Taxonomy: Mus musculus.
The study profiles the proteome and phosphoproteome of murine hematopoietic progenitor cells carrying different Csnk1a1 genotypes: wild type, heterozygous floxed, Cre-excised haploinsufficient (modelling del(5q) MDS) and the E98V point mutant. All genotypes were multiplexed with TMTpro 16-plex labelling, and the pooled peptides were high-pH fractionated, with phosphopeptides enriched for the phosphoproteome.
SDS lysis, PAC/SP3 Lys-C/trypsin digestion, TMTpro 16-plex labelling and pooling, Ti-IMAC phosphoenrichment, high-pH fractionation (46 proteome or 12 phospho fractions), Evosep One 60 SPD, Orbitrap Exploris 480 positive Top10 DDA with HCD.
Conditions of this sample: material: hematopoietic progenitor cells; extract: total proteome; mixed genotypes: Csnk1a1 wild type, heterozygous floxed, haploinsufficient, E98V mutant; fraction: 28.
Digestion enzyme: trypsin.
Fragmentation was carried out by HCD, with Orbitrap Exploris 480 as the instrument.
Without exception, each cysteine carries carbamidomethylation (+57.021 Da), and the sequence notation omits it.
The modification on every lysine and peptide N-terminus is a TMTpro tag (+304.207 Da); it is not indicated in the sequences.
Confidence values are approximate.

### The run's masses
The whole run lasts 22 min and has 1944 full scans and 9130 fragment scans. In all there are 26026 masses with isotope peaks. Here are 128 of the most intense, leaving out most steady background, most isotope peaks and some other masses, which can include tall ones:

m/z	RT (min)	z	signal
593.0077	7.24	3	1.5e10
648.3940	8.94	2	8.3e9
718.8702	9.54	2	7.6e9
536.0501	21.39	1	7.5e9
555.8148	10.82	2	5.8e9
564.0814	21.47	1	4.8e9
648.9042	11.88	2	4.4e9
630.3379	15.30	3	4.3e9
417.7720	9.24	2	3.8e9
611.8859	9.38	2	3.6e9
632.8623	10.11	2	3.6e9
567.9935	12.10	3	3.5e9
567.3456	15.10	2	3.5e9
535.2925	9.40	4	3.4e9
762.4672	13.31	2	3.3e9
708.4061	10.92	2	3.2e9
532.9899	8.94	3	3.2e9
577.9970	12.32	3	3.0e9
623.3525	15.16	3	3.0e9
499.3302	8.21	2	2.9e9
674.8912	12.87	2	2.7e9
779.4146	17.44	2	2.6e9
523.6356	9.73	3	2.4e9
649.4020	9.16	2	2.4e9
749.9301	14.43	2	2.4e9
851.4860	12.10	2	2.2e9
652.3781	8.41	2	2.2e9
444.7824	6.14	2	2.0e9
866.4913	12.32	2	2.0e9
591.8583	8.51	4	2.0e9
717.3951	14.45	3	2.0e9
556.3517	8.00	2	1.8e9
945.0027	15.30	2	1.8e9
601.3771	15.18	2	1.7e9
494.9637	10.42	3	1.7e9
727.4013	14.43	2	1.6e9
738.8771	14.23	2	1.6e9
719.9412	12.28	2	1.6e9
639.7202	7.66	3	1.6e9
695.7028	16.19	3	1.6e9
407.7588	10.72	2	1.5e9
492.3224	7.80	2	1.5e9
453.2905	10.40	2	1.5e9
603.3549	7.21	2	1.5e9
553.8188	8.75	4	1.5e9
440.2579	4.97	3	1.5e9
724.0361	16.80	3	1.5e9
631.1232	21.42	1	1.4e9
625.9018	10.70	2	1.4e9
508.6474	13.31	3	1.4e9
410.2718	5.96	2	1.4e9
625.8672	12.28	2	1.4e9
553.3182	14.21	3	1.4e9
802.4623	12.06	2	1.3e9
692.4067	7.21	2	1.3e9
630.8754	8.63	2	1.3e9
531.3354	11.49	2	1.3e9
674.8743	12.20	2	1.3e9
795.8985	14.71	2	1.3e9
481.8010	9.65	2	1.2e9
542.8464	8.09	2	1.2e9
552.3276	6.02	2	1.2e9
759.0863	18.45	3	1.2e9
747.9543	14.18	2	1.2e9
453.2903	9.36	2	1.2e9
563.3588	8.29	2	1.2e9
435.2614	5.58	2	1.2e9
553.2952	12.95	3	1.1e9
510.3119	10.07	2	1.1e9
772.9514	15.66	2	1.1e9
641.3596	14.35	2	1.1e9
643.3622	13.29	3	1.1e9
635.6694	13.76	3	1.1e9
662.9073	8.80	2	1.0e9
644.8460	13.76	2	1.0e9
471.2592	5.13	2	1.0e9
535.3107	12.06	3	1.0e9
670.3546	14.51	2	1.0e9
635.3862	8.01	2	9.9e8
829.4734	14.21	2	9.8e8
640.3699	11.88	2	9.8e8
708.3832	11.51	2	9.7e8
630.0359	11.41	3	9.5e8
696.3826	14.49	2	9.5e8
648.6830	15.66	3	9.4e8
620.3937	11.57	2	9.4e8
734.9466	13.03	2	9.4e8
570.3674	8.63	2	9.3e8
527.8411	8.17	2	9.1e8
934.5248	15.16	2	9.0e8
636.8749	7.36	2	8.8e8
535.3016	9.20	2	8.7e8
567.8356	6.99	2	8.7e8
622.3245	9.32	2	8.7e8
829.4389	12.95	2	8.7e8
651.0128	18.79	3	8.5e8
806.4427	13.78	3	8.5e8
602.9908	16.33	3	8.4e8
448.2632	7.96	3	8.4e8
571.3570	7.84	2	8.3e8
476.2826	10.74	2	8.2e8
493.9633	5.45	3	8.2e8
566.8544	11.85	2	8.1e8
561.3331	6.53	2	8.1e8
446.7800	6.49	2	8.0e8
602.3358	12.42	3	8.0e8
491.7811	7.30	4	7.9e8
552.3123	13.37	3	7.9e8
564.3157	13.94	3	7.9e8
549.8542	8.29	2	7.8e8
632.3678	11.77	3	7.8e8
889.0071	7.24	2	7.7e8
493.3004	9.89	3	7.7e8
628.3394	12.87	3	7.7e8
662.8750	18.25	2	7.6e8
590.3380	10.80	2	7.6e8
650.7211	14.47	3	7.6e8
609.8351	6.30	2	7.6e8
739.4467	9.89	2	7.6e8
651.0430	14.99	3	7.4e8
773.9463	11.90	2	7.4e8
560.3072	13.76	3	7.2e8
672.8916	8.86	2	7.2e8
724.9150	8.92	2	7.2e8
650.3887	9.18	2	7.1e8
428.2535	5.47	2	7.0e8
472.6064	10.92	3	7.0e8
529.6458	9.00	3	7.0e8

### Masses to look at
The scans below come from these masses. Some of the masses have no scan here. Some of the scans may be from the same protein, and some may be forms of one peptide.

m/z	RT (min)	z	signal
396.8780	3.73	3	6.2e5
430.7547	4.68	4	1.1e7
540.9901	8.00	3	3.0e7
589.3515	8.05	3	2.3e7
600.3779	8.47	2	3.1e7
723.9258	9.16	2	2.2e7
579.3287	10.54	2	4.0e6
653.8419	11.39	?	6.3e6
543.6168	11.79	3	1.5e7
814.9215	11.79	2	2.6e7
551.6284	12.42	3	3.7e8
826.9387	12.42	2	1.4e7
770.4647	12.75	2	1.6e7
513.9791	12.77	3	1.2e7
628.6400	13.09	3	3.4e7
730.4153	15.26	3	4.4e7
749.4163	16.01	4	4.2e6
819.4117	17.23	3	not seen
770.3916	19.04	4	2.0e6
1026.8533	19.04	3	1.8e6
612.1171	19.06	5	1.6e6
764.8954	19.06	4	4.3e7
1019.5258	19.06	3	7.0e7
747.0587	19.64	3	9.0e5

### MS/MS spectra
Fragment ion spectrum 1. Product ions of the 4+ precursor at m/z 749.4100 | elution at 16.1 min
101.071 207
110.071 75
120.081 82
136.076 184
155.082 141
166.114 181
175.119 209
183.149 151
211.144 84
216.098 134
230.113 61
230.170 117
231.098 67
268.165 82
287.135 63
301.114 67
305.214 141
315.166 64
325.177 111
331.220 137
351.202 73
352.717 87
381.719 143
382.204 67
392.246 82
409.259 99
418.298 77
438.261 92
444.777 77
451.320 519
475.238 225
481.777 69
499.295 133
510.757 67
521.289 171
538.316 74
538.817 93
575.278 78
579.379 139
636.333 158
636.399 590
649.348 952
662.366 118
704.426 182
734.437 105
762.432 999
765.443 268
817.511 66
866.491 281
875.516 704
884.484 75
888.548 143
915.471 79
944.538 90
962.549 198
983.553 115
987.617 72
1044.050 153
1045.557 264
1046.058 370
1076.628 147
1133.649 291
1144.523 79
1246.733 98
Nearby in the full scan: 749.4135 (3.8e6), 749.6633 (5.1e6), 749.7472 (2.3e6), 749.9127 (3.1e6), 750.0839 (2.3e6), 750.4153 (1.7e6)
Fragment ions:
b4: 762.432
b3: 649.348
b5: 875.516
y3: 636.399
y1: 451.320
y8: 1133.649
y5: 866.491
y4: 765.443
imm(Q): 101.071
b6: 962.549
b2: 521.289
int. PL-CO: 183.149
y7: 1076.628
intact tag: 305.214
int. GP: 155.082
y2: 579.379
int. SQ: 216.098
a4: 734.437
y9: 1246.733
y7++: 538.817
b6-H2O: 944.538
int. PL: 211.144
int. IGP: 268.165
b1: 392.246
y6-NH3++: 481.777
int. QGD: 301.114
int. TE: 231.098
int. SQV: 315.166
int. TQG: 287.135
int. TQ: 230.113
Match: SEQLLSTQGDASQVIGPLTEGQK [99%]
From: Conserved oligomeric Golgi complex subunit 5 (Cog5, Q8C0L8)

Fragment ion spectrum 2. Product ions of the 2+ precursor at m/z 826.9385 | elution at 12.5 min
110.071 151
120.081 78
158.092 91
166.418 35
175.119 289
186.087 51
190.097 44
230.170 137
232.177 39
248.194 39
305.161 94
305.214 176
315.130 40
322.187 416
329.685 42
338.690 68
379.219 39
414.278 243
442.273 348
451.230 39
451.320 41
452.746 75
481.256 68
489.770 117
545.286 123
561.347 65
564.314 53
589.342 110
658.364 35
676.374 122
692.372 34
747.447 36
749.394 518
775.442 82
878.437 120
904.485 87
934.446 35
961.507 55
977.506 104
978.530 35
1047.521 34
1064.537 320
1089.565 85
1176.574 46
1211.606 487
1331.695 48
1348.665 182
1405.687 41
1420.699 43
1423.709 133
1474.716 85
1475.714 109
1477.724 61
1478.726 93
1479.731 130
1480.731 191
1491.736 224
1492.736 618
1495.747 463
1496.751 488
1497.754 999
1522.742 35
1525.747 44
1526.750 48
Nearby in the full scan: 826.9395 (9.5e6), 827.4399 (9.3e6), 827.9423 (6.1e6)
Fragment ions:
y6: 749.394
y10: 1211.606
y2: 322.187
b1: 442.273
y9: 1064.537
y1: 175.119
a1: 414.278
intact tag: 305.214
imm(H): 110.071
b7++: 545.286
b3: 676.374
y7: 878.437
b2: 589.342
y8: 977.506
y2-NH3: 305.161
y1-NH3: 158.092
b5: 904.485
b7: 1089.565
b4: 775.442
imm(F): 120.081
b5++: 452.746
b6++: 481.256
a2: 561.347
b6: 961.507
y4: 564.314
int. GQ: 186.087
b9: 1331.695
int. EGQ: 315.130
y3: 451.230
a4: 747.447
b3-H2O: 658.364
y5: 692.372
Match: HFSVEGQLEFR [99%]
From: Heat shock protein HSP 90-beta (Hsp90ab1, P11499) (or a close relative)

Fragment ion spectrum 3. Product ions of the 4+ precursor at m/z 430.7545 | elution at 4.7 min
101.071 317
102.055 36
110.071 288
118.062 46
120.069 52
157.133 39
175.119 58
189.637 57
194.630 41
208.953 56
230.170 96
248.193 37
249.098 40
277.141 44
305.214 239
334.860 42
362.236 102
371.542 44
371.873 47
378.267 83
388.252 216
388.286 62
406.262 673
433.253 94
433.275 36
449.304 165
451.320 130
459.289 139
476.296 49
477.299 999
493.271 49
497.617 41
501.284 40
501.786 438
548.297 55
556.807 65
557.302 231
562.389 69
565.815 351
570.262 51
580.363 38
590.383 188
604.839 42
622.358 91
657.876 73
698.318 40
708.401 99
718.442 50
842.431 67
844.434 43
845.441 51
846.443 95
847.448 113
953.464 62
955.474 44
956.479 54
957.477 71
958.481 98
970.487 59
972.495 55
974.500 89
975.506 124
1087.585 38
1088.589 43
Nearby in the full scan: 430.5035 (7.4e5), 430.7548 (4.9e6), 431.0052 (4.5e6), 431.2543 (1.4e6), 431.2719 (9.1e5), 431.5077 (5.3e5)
Fragment ions:
b2: 477.299
b1: 406.262
y5++: 501.786
y6++: 565.815
imm(Q): 101.071
imm(H): 110.071
intact tag: 305.214
y6-NH3++: 557.302
b3: 590.383
a2: 449.304
b2-H2O: 459.289
y1: 451.320
y4++: 433.253
y7++: 622.358
a1: 378.267
y8++: 657.876
a3: 562.389
y6-H2O++: 556.807
b4: 718.442
y5-NH3++: 493.271
y5+++: 334.860
y2: 580.363
imm(E): 102.055
Match: TALQHREEK [99%]
From: Phospholipid-transporting ATPase IF (Atp11b, Q6DFW5)

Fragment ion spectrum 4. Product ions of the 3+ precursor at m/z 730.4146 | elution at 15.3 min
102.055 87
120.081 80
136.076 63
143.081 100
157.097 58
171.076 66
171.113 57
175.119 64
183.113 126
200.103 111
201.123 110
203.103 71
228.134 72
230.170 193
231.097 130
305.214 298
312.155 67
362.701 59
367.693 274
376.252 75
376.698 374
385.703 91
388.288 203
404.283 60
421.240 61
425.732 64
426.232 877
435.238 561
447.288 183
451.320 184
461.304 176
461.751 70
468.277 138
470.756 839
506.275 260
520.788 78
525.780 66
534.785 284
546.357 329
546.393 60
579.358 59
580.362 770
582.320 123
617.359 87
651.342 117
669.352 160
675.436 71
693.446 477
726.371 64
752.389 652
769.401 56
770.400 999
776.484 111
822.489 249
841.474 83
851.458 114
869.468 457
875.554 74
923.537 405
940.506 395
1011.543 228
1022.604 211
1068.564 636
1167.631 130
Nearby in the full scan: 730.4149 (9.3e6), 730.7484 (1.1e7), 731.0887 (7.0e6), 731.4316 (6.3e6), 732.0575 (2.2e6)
Fragment ions:
b5: 770.400
y2: 580.362
b5-H2O: 752.389
b9: 1068.564
y3: 693.446
b6: 869.468
y5: 923.537
b7: 940.506
intact tag: 305.214
y4: 822.489
b8: 1011.543
y6: 1022.604
b4: 669.352
b1: 468.277
int. TE: 231.097
b10: 1167.631
int. TV-H2O: 183.113
b3: 582.320
b4-H2O: 651.342
b6-H2O: 851.458
int. AAG: 200.103
int. TEIK: 776.484
int. TV: 201.123
int. AA: 143.081
imm(E): 102.055
a6: 841.474
int. AGV: 228.134
int. TE-CO: 203.103
y3-H2O: 675.436
imm(Y): 136.076
int. IK: 546.393
int. GV: 157.097
int. VA: 171.113
Match: YGGSTVAAGVVTEIKE [99%]
From: HBS1-like protein (Hbs1l, Q69ZS7)

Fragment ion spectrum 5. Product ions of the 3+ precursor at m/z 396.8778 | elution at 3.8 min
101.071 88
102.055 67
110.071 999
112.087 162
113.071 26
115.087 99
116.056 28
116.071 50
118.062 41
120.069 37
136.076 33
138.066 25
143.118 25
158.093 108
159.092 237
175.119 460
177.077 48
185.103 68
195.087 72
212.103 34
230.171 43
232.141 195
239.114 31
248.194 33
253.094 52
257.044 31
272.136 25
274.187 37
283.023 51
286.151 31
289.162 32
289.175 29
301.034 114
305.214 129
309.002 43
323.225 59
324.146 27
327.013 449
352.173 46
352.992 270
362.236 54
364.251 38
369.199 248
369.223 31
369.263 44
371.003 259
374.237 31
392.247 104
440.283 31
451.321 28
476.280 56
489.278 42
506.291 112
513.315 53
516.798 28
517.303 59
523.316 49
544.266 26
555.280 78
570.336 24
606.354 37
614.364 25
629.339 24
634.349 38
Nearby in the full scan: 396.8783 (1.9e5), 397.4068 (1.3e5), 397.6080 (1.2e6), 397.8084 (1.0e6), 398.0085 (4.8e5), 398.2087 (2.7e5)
Fragment ions:
imm(H): 110.071
y1: 175.119
y3: 369.199
imm(W): 159.092
y2: 232.141
imm(R-NH3): 112.087
intact tag: 305.214
b2: 506.291
y1-NH3: 158.093
b1: 392.247
imm(Q): 101.071
y4: 555.280
int. HG: 195.087
y3++: 185.103
y3-NH3: 352.173
a1: 364.251
b3: 634.349
a3: 606.354
int. WH: 324.146
Match: SNQWHGR [98%]
From: RNA guanine-N7 methyltransferase activating subunit (Ramac, Q9CQY2)

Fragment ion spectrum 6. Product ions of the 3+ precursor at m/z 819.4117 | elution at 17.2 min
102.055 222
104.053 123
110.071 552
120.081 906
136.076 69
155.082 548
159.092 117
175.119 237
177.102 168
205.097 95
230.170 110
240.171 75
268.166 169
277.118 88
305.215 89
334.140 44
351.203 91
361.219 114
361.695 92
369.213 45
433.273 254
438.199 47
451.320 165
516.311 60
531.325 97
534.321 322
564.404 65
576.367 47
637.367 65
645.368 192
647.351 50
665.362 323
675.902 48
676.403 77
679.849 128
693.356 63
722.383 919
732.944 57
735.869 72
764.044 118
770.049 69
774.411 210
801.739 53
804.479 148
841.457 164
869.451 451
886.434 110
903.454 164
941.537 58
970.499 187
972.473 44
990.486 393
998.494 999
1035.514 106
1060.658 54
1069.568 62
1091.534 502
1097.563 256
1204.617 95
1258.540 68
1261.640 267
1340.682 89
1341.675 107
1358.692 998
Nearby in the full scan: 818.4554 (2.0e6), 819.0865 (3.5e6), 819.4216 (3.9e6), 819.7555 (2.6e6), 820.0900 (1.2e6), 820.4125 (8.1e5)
Fragment ions:
b6: 998.494
y13: 1358.692
b4: 722.383
imm(F): 120.081
int. PG: 155.082
y10: 1091.534
b5: 869.451
y9: 990.486
b3: 665.362
b2: 534.321
y12: 1261.640
b7: 1097.563
b1: 433.273
y1: 175.119
imm(E): 102.055
y7: 774.411
y6: 645.368
a6: 970.499
int. PGL: 268.166
int. GF-CO: 177.102
y8: 903.454
a5: 841.457
y13++: 679.849
imm(M): 104.053
y3: 361.219
y8-NH3: 886.434
y13-NH3: 1341.675
y5: 531.325
int. GF: 205.097
y11: 1204.617
intact tag: 305.215
y13-H2O: 1340.682
int. FE: 277.118
a3: 637.367
a7: 1069.568
b2-H2O: 516.311
b3-H2O: 647.351
int. PGLT: 369.213
y9-H2O: 972.473
int. GFE: 334.140
Match: QTMGFEVPGLTSEENGLSVR as its M+1 isotope [90%]
From: HBS1-like protein (Hbs1l, Q69ZS7)

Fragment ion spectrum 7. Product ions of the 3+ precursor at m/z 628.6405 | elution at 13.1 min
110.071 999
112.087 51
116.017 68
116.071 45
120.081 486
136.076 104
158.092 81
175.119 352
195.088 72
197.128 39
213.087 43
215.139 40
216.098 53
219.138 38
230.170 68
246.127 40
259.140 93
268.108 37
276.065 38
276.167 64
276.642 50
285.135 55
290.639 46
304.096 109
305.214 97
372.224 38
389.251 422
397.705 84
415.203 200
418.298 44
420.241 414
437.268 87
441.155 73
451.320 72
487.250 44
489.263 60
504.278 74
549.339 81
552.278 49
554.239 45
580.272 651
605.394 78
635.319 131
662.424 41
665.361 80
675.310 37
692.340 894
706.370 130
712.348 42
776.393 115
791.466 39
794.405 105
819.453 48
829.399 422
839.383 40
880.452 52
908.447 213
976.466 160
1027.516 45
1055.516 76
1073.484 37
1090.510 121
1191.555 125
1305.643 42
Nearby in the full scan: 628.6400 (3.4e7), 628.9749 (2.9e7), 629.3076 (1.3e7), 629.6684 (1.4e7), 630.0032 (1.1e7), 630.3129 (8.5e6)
Fragment ions:
imm(H): 110.071
y6: 692.340
b2: 580.272
imm(F): 120.081
y7: 829.399
y3: 389.251
b1: 420.241
y1: 175.119
b5: 908.447
y7++: 415.203
y8: 976.466
y5: 635.319
y10: 1191.555
y9: 1090.510
b4-H2O: 776.393
int. GMD: 304.096
b4: 794.405
intact tag: 305.214
y2-NH3: 259.140
y1-NH3: 158.092
a3: 665.361
b6: 1055.516
y4: 504.278
int. HGMD: 441.155
int. HG: 195.088
y2: 276.167
int. FH: 285.135
int. TN: 216.098
a5: 880.452
imm(R-NH3): 112.087
a2: 552.278
a6: 1027.516
y4-NH3: 487.250
int. LT: 215.139
int. LT-H2O: 197.128
y3-NH3: 372.224
y6-NH3: 675.310
y9-NH3: 1073.484
Match: N[Deamidated]CLTNFHGMDLTR [99%]
From: Small ribosomal subunit protein eS1 (Rps3a, P97351)

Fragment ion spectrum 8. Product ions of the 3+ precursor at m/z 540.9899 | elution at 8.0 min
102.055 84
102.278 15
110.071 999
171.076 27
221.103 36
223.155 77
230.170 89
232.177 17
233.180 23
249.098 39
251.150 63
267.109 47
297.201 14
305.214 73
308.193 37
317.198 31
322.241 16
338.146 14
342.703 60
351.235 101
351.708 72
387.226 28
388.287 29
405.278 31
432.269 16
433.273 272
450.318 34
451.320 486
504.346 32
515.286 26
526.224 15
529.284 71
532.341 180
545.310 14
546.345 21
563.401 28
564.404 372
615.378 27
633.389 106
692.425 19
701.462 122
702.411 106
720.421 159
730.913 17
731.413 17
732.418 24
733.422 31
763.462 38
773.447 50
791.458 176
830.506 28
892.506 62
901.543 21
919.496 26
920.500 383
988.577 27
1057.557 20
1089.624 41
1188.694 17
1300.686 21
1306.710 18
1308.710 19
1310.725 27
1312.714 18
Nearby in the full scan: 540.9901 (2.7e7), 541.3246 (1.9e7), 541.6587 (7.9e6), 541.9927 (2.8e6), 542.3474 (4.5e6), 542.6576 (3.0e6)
Fragment ions:
imm(H): 110.071
y1: 451.320
b6: 920.500
y2: 564.404
b1: 433.273
b2: 532.341
b5: 791.458
b4: 720.421
y3: 701.462
b3: 633.389
b4-H2O: 702.411
y3++: 351.235
imm(E): 102.055
int. HL-CO: 223.155
intact tag: 305.214
b7++: 529.284
int. HL: 251.150
a6: 892.506
b5-H2O: 773.447
int. EH: 267.109
y7: 1089.624
int. EH-H2O: 249.098
a5: 763.462
a2: 504.346
a1: 405.278
y4: 830.506
y6: 988.577
b3-H2O: 615.378
y5: 901.543
b7: 1057.557
a4: 692.425
y8: 1188.694
int. AEH: 338.146
y7++: 545.310
Match: QVTSAEHLK [99%]
From: Origin recognition complex subunit 5 (Orc5, Q9WUV0)

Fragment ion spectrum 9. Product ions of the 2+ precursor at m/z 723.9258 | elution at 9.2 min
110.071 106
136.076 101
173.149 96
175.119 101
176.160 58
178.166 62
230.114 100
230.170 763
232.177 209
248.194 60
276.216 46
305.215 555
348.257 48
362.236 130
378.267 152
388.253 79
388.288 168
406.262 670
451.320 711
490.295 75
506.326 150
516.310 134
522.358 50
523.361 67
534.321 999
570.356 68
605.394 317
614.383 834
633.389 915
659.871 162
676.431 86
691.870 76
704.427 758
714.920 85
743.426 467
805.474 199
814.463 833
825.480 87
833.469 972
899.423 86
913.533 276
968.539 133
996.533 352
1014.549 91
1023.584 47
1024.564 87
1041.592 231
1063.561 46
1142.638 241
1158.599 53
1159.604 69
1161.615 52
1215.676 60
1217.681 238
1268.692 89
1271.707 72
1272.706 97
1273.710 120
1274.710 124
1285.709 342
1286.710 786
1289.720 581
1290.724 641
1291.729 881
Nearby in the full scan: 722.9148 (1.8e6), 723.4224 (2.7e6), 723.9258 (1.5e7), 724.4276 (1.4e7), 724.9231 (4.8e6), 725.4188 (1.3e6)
Fragment ions:
b2: 534.321
b5: 833.469
b3: 633.389
y2: 614.383
y4: 814.463
b4: 704.427
y1: 451.320
b1: 406.262
intact tag: 305.215
y3: 743.426
b6: 996.533
a3: 605.394
y5: 913.533
y6: 1041.592
a5: 805.474
a1: 378.267
a2: 506.326
b2-H2O: 516.310
a6: 968.539
imm(Y): 136.076
y6-NH3: 1024.564
a4: 676.431
precursor-H2O++: 714.920
y6-H2O: 1023.584
Match: TQVAEYK [99%]
From: Golgi integral membrane protein 4 (Golim4, Q8BXA1)

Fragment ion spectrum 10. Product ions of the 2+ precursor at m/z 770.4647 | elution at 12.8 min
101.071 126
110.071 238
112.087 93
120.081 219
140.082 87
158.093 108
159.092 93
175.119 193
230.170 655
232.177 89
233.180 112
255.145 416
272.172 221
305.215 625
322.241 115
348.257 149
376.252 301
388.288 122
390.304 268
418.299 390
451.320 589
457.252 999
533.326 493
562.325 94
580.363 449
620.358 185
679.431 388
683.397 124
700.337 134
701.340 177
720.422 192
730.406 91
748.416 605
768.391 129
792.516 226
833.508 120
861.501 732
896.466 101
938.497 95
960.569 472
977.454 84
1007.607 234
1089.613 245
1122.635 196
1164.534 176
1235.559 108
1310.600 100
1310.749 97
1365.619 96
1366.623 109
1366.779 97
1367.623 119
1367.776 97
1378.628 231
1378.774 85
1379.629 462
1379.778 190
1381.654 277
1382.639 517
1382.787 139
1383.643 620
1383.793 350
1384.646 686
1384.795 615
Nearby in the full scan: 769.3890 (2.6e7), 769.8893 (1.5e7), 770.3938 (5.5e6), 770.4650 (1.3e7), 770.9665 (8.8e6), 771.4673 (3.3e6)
Fragment ions:
b5: 861.501
intact tag: 305.215
b4: 748.416
y1: 451.320
b2: 533.326
b6: 960.569
y2: 580.363
b1: 418.299
y3: 679.431
a1: 390.304
b7: 1089.613
y6: 1007.607
y4: 792.516
y7: 1122.635
a4: 720.422
b3: 620.358
imm(Q): 101.071
a5: 833.508
b4-H2O: 730.406
Match: IDSQLVEK [99%]
From: Transcobalamin-2 (Tcn2, O88968)

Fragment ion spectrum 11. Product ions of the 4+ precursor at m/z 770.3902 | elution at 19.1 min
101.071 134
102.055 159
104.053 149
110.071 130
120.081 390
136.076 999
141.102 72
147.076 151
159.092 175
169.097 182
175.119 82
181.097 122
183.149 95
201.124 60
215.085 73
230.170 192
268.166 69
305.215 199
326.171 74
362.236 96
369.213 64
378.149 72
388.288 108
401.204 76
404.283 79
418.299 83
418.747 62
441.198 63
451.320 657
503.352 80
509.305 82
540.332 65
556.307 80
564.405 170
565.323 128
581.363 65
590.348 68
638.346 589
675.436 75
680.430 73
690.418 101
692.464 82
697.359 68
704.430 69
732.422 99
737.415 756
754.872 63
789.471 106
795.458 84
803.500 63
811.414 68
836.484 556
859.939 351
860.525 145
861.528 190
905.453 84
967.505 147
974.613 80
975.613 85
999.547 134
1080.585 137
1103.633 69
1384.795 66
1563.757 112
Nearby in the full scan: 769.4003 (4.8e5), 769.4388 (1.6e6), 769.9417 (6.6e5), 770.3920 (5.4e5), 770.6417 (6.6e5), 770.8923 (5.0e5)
Fragment ions:
imm(Y): 136.076
b4: 737.415
y1: 451.320
b3: 638.346
b5: 836.484
imm(F): 120.081
y11++: 859.939
intact tag: 305.215
y2: 564.405
imm(E): 102.055
imm(M): 104.053
b6: 999.547
imm(Q): 101.071
b1: 362.236
b2: 509.305
y3: 692.464
y3-NH3: 675.436
y10++: 811.414
y9++: 754.872
y4-NH3: 803.500
Match: GFEVVYMTEPIDEYCVQQLK + a sodium ion in place of a proton (+21.982 Da) (site open) [90%]
From: Heat shock protein HSP 90-beta (Hsp90ab1, P11499)

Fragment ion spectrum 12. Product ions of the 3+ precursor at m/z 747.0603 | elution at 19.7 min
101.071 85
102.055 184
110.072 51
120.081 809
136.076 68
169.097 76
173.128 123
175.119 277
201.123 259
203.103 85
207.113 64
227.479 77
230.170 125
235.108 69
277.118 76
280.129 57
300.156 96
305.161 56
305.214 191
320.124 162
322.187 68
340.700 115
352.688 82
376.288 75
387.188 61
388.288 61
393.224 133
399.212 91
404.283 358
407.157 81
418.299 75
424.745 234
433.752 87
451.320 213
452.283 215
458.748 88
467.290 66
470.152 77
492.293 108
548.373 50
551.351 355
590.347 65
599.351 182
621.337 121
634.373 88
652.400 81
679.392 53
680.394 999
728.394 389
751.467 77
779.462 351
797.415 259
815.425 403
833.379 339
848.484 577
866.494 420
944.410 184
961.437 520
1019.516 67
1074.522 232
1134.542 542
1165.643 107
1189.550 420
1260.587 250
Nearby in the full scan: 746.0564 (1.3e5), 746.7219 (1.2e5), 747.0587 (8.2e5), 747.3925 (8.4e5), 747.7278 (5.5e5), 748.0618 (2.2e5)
Fragment ions:
b3: 680.394
imm(F): 120.081
b5-H2O: 848.484
y8: 961.437
b5: 866.494
y10: 1189.550
b1: 404.283
b2: 551.351
b4: 779.462
y7: 833.379
y1: 175.119
int. SL: 201.123
y11: 1260.587
y9: 1074.522
intact tag: 305.214
imm(E): 102.055
y8-NH3: 944.410
y3: 393.224
int. SL-CO: 173.128
y5: 621.337
y4: 492.293
b8: 1165.643
int. LAD: 300.156
imm(Q): 101.071
a3: 652.400
a4: 751.467
int. QN[Ammonia-loss]DE: 470.152
int. FE: 277.118
a1: 376.288
y2: 322.187
int. SLAD: 387.188
y2-NH3: 305.161
Match: VFEVSLADLQN[Ammonia-loss]DEVAFR [70%] or something else [30%]
From: Small ribosomal subunit protein eS1 (Rps3a, P97351), if the peptide is right

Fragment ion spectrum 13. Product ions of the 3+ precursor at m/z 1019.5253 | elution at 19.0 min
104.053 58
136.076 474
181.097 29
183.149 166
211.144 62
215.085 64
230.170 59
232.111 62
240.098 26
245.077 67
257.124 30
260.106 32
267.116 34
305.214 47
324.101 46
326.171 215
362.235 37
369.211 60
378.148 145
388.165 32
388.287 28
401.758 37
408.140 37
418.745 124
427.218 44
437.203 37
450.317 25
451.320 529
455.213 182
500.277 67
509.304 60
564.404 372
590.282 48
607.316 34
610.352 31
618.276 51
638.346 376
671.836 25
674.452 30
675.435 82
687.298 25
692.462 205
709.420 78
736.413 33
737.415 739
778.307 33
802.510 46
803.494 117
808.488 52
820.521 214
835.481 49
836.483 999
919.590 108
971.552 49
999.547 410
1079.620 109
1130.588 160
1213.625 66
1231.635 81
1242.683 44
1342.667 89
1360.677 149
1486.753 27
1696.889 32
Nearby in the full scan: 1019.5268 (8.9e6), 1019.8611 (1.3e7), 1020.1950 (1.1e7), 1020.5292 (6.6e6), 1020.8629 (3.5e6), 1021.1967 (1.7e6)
Against scan 11, this peptide measures about 21.98 Da lighter. The peaks in common include that scan's b2, b3, b4, b5, b6, y1, y2 and y3.
Fragment ions:
b5: 836.483
b4: 737.415
y1: 451.320
imm(Y): 136.076
b6: 999.547
b3: 638.346
y2: 564.404
int. PID: 326.171
y4: 820.521
y3: 692.462
int. EPID: 455.213
int. PI-CO: 183.149
b7: 1130.588
b9: 1360.677
y4-NH3: 803.494
y6: 1079.620
y5: 919.590
b9-H2O: 1342.667
y3-NH3: 675.435
b8: 1231.635
a4: 709.420
int. DE: 245.077
b8-H2O: 1213.625
int. PI: 211.144
int. CV-CO: 232.111
b2: 509.304
imm(M): 104.053
a5: 808.488
int. PIDEY: 618.276
a6: 971.552
intact tag: 305.214
int. YC: 324.101
y4-H2O: 802.510
y7: 1242.683
int. DEY: 408.140
b1: 362.235
int. PIDEYC: 778.307
int. CV: 260.106
y11: 1696.889
int. CVQ: 388.165
a3: 610.352
y3-H2O: 674.452
int. QQ: 257.124
y9: 1486.753
Match: GFEVVYMTEPIDEYCVQQLK [99%]
From: Heat shock protein HSP 90-beta (Hsp90ab1, P11499)

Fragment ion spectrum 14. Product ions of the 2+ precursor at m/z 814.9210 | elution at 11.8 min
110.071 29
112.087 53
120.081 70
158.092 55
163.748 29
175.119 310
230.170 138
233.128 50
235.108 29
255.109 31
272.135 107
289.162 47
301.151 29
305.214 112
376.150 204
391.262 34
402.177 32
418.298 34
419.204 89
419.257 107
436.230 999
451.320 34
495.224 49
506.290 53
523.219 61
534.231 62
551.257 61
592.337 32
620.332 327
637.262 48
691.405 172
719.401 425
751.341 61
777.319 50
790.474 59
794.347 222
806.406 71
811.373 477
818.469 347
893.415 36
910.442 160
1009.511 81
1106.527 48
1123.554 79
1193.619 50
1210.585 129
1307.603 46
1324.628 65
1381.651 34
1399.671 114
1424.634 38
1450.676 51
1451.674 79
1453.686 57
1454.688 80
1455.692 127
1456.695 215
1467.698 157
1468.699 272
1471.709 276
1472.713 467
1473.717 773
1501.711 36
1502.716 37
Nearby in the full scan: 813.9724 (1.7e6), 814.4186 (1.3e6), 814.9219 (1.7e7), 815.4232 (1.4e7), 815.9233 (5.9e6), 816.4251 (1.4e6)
Fragment ions:
y3: 436.230
y6: 811.373
b4: 719.401
b5: 818.469
b3: 620.332
y1: 175.119
y6-NH3: 794.347
int. PYD: 376.150
a4: 691.405
y7: 910.442
y10: 1210.585
intact tag: 305.214
y2-NH3: 272.135
b1: 419.257
y3-NH3: 419.204
y8: 1009.511
y9: 1123.554
precursor-NH3++: 806.406
imm(F): 120.081
y4-NH3: 534.231
int. PYDF: 523.219
y4: 551.257
a5: 790.474
y1-NH3: 158.092
imm(R-NH3): 112.087
b2: 506.290
b8: 1193.619
y9-NH3: 1106.527
int. PYDFN: 637.262
y2: 289.162
y7-NH3: 893.415
a1: 391.262
a3: 592.337
int. SNV: 301.151
Match: NSNVVPYDFNR [99%]
From: Receptor-type tyrosine-protein phosphatase C (Ptprc, P06800)

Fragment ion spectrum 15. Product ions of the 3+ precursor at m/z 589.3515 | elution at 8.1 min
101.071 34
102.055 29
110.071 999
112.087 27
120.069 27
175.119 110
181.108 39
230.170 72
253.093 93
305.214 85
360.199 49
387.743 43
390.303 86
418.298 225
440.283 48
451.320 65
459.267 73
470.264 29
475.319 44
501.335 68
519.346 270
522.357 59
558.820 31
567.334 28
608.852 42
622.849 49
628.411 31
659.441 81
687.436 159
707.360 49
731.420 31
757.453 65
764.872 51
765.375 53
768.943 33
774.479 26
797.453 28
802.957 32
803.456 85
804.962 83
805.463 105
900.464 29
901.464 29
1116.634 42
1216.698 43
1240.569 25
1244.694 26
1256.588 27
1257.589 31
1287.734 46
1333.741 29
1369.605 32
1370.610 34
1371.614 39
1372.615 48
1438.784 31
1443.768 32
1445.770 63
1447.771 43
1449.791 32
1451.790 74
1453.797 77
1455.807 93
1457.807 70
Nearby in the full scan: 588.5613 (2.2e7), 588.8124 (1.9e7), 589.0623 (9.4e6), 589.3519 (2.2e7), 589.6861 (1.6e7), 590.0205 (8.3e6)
Fragment ions:
intact tag: 305.214
y1: 451.320
b4-NH3: 757.453
y2: 522.357
b8++: 622.849
a8: 1216.698
b4++: 387.743
b7: 1116.634
y8-H2O++: 608.852
imm(Q): 101.071
b7++: 558.820
b3-NH3: 628.411
imm(E): 102.055
imm(R-NH3): 112.087
b4: 774.479
b8: 1244.694
Match: ARLEVENQAK [90%]
From: Conserved oligomeric Golgi complex subunit 5 (Cog5, Q8C0L8)

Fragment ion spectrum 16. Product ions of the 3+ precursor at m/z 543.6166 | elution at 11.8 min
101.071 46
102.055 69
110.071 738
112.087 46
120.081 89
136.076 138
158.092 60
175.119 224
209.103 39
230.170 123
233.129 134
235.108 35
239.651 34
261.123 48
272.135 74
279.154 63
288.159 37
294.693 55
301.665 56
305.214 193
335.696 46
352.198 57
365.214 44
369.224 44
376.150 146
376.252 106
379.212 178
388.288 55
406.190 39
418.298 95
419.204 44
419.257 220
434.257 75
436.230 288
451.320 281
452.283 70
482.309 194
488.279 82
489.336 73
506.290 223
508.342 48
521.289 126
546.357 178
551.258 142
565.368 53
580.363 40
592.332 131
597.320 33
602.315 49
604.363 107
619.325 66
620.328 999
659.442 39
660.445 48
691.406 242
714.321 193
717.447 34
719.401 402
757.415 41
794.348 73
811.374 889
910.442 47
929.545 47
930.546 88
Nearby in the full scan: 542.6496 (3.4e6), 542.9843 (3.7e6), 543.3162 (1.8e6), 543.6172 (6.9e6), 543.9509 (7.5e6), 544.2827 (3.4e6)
Same neutral mass as scan 14, in a different charge state and at about the same time. Shared peaks include that scan's b2, b3, b4, y1, y3, y4, y6 and y7.
Fragment ions:
b3: 620.328
y6: 811.374
b4: 719.401
y3: 436.230
a4: 691.406
y1: 175.119
b2: 506.290
b1: 419.257
intact tag: 305.214
y5: 714.321
int. PYD: 376.150
y4: 551.258
imm(Y): 136.076
int. PY-CO: 233.129
a3: 592.332
imm(F): 120.081
b2-H2O: 488.279
y2-NH3: 272.135
y6-NH3: 794.348
y1-NH3: 158.092
int. PY: 261.123
y7: 910.442
imm(R-NH3): 112.087
y3-NH3: 419.204
y6++: 406.190
Match: NSNVVPYDFNR [99%]
From: Receptor-type tyrosine-protein phosphatase C (Ptprc, P06800)

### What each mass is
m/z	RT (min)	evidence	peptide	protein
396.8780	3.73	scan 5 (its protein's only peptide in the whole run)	SNQWHGR	Ramac (rests on one peptide)
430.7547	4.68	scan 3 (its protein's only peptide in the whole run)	TALQHREEK	Atp11b (rests on one peptide)
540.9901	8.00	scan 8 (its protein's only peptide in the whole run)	QVTSAEHLK	Orc5 (rests on one peptide)
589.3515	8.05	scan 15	ARLEVENQAK	Cog5
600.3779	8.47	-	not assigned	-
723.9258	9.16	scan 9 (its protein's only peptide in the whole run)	TQVAEYK	Golim4 (rests on one peptide)
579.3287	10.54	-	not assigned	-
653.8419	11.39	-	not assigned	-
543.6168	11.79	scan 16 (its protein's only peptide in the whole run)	NSNVVPYDFNR	Ptprc (rests on one peptide)
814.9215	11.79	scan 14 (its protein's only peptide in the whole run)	NSNVVPYDFNR	Ptprc (rests on one peptide)
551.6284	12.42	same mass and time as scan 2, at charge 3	HFSVEGQLEFR	Hsp90ab1 (or a close relative)
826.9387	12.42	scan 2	HFSVEGQLEFR	Hsp90ab1 (or a close relative)
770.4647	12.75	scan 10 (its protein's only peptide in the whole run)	IDSQLVEK	Tcn2 (rests on one peptide)
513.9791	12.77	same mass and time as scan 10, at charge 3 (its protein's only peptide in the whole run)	IDSQLVEK	Tcn2 (rests on one peptide)
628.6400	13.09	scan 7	N[Deamidated]CLTNFHGMDLTR	Rps3a
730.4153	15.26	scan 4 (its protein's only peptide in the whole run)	YGGSTVAAGVVTEIKE	Hbs1l (rests on one peptide)
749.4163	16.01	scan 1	SEQLLSTQGDASQVIGPLTEGQK	Cog5
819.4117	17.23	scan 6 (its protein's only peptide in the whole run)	QTMGFEVPGLTSEENGLSVR as its M+1 isotope	Hbs1l (rests on one peptide)
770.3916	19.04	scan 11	GFEVVYMTEPIDEYCVQQLK, carrying a sodium ion in place of a proton (+21.982 Da) at an undetermined site	Hsp90ab1
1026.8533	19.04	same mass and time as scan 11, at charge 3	GFEVVYMTEPIDEYCVQQLK, carrying a sodium ion in place of a proton (+21.982 Da) at an undetermined site	Hsp90ab1
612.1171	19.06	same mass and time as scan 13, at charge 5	GFEVVYMTEPIDEYCVQQLK	Hsp90ab1
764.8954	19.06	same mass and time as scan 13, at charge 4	GFEVVYMTEPIDEYCVQQLK	Hsp90ab1
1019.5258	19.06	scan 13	GFEVVYMTEPIDEYCVQQLK	Hsp90ab1
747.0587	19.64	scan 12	VFEVSLADLQN[Ammonia-loss]DEVAFR (uncertain)	Rps3a, if the peptide is right

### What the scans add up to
- Scans 1 and 15: 2 peptides of Conserved oligomeric Golgi complex subunit 5 (Cog5, Q8C0L8). These scans cover residues 204-213 and 522-544 of its 829 residues.
- Scans 2, 11 and 13: 2 peptides of Heat shock protein HSP 90-beta (Hsp90ab1, P11499). These scans cover residues 320-330 and 507-526 of its 724 residues. 1 of the peptides could also come from a close relative.
- Scans 4 and 6: 2 peptides of HBS1-like protein (Hbs1l, Q69ZS7). These scans cover residues 168-187 and 667-682 of its 682 residues.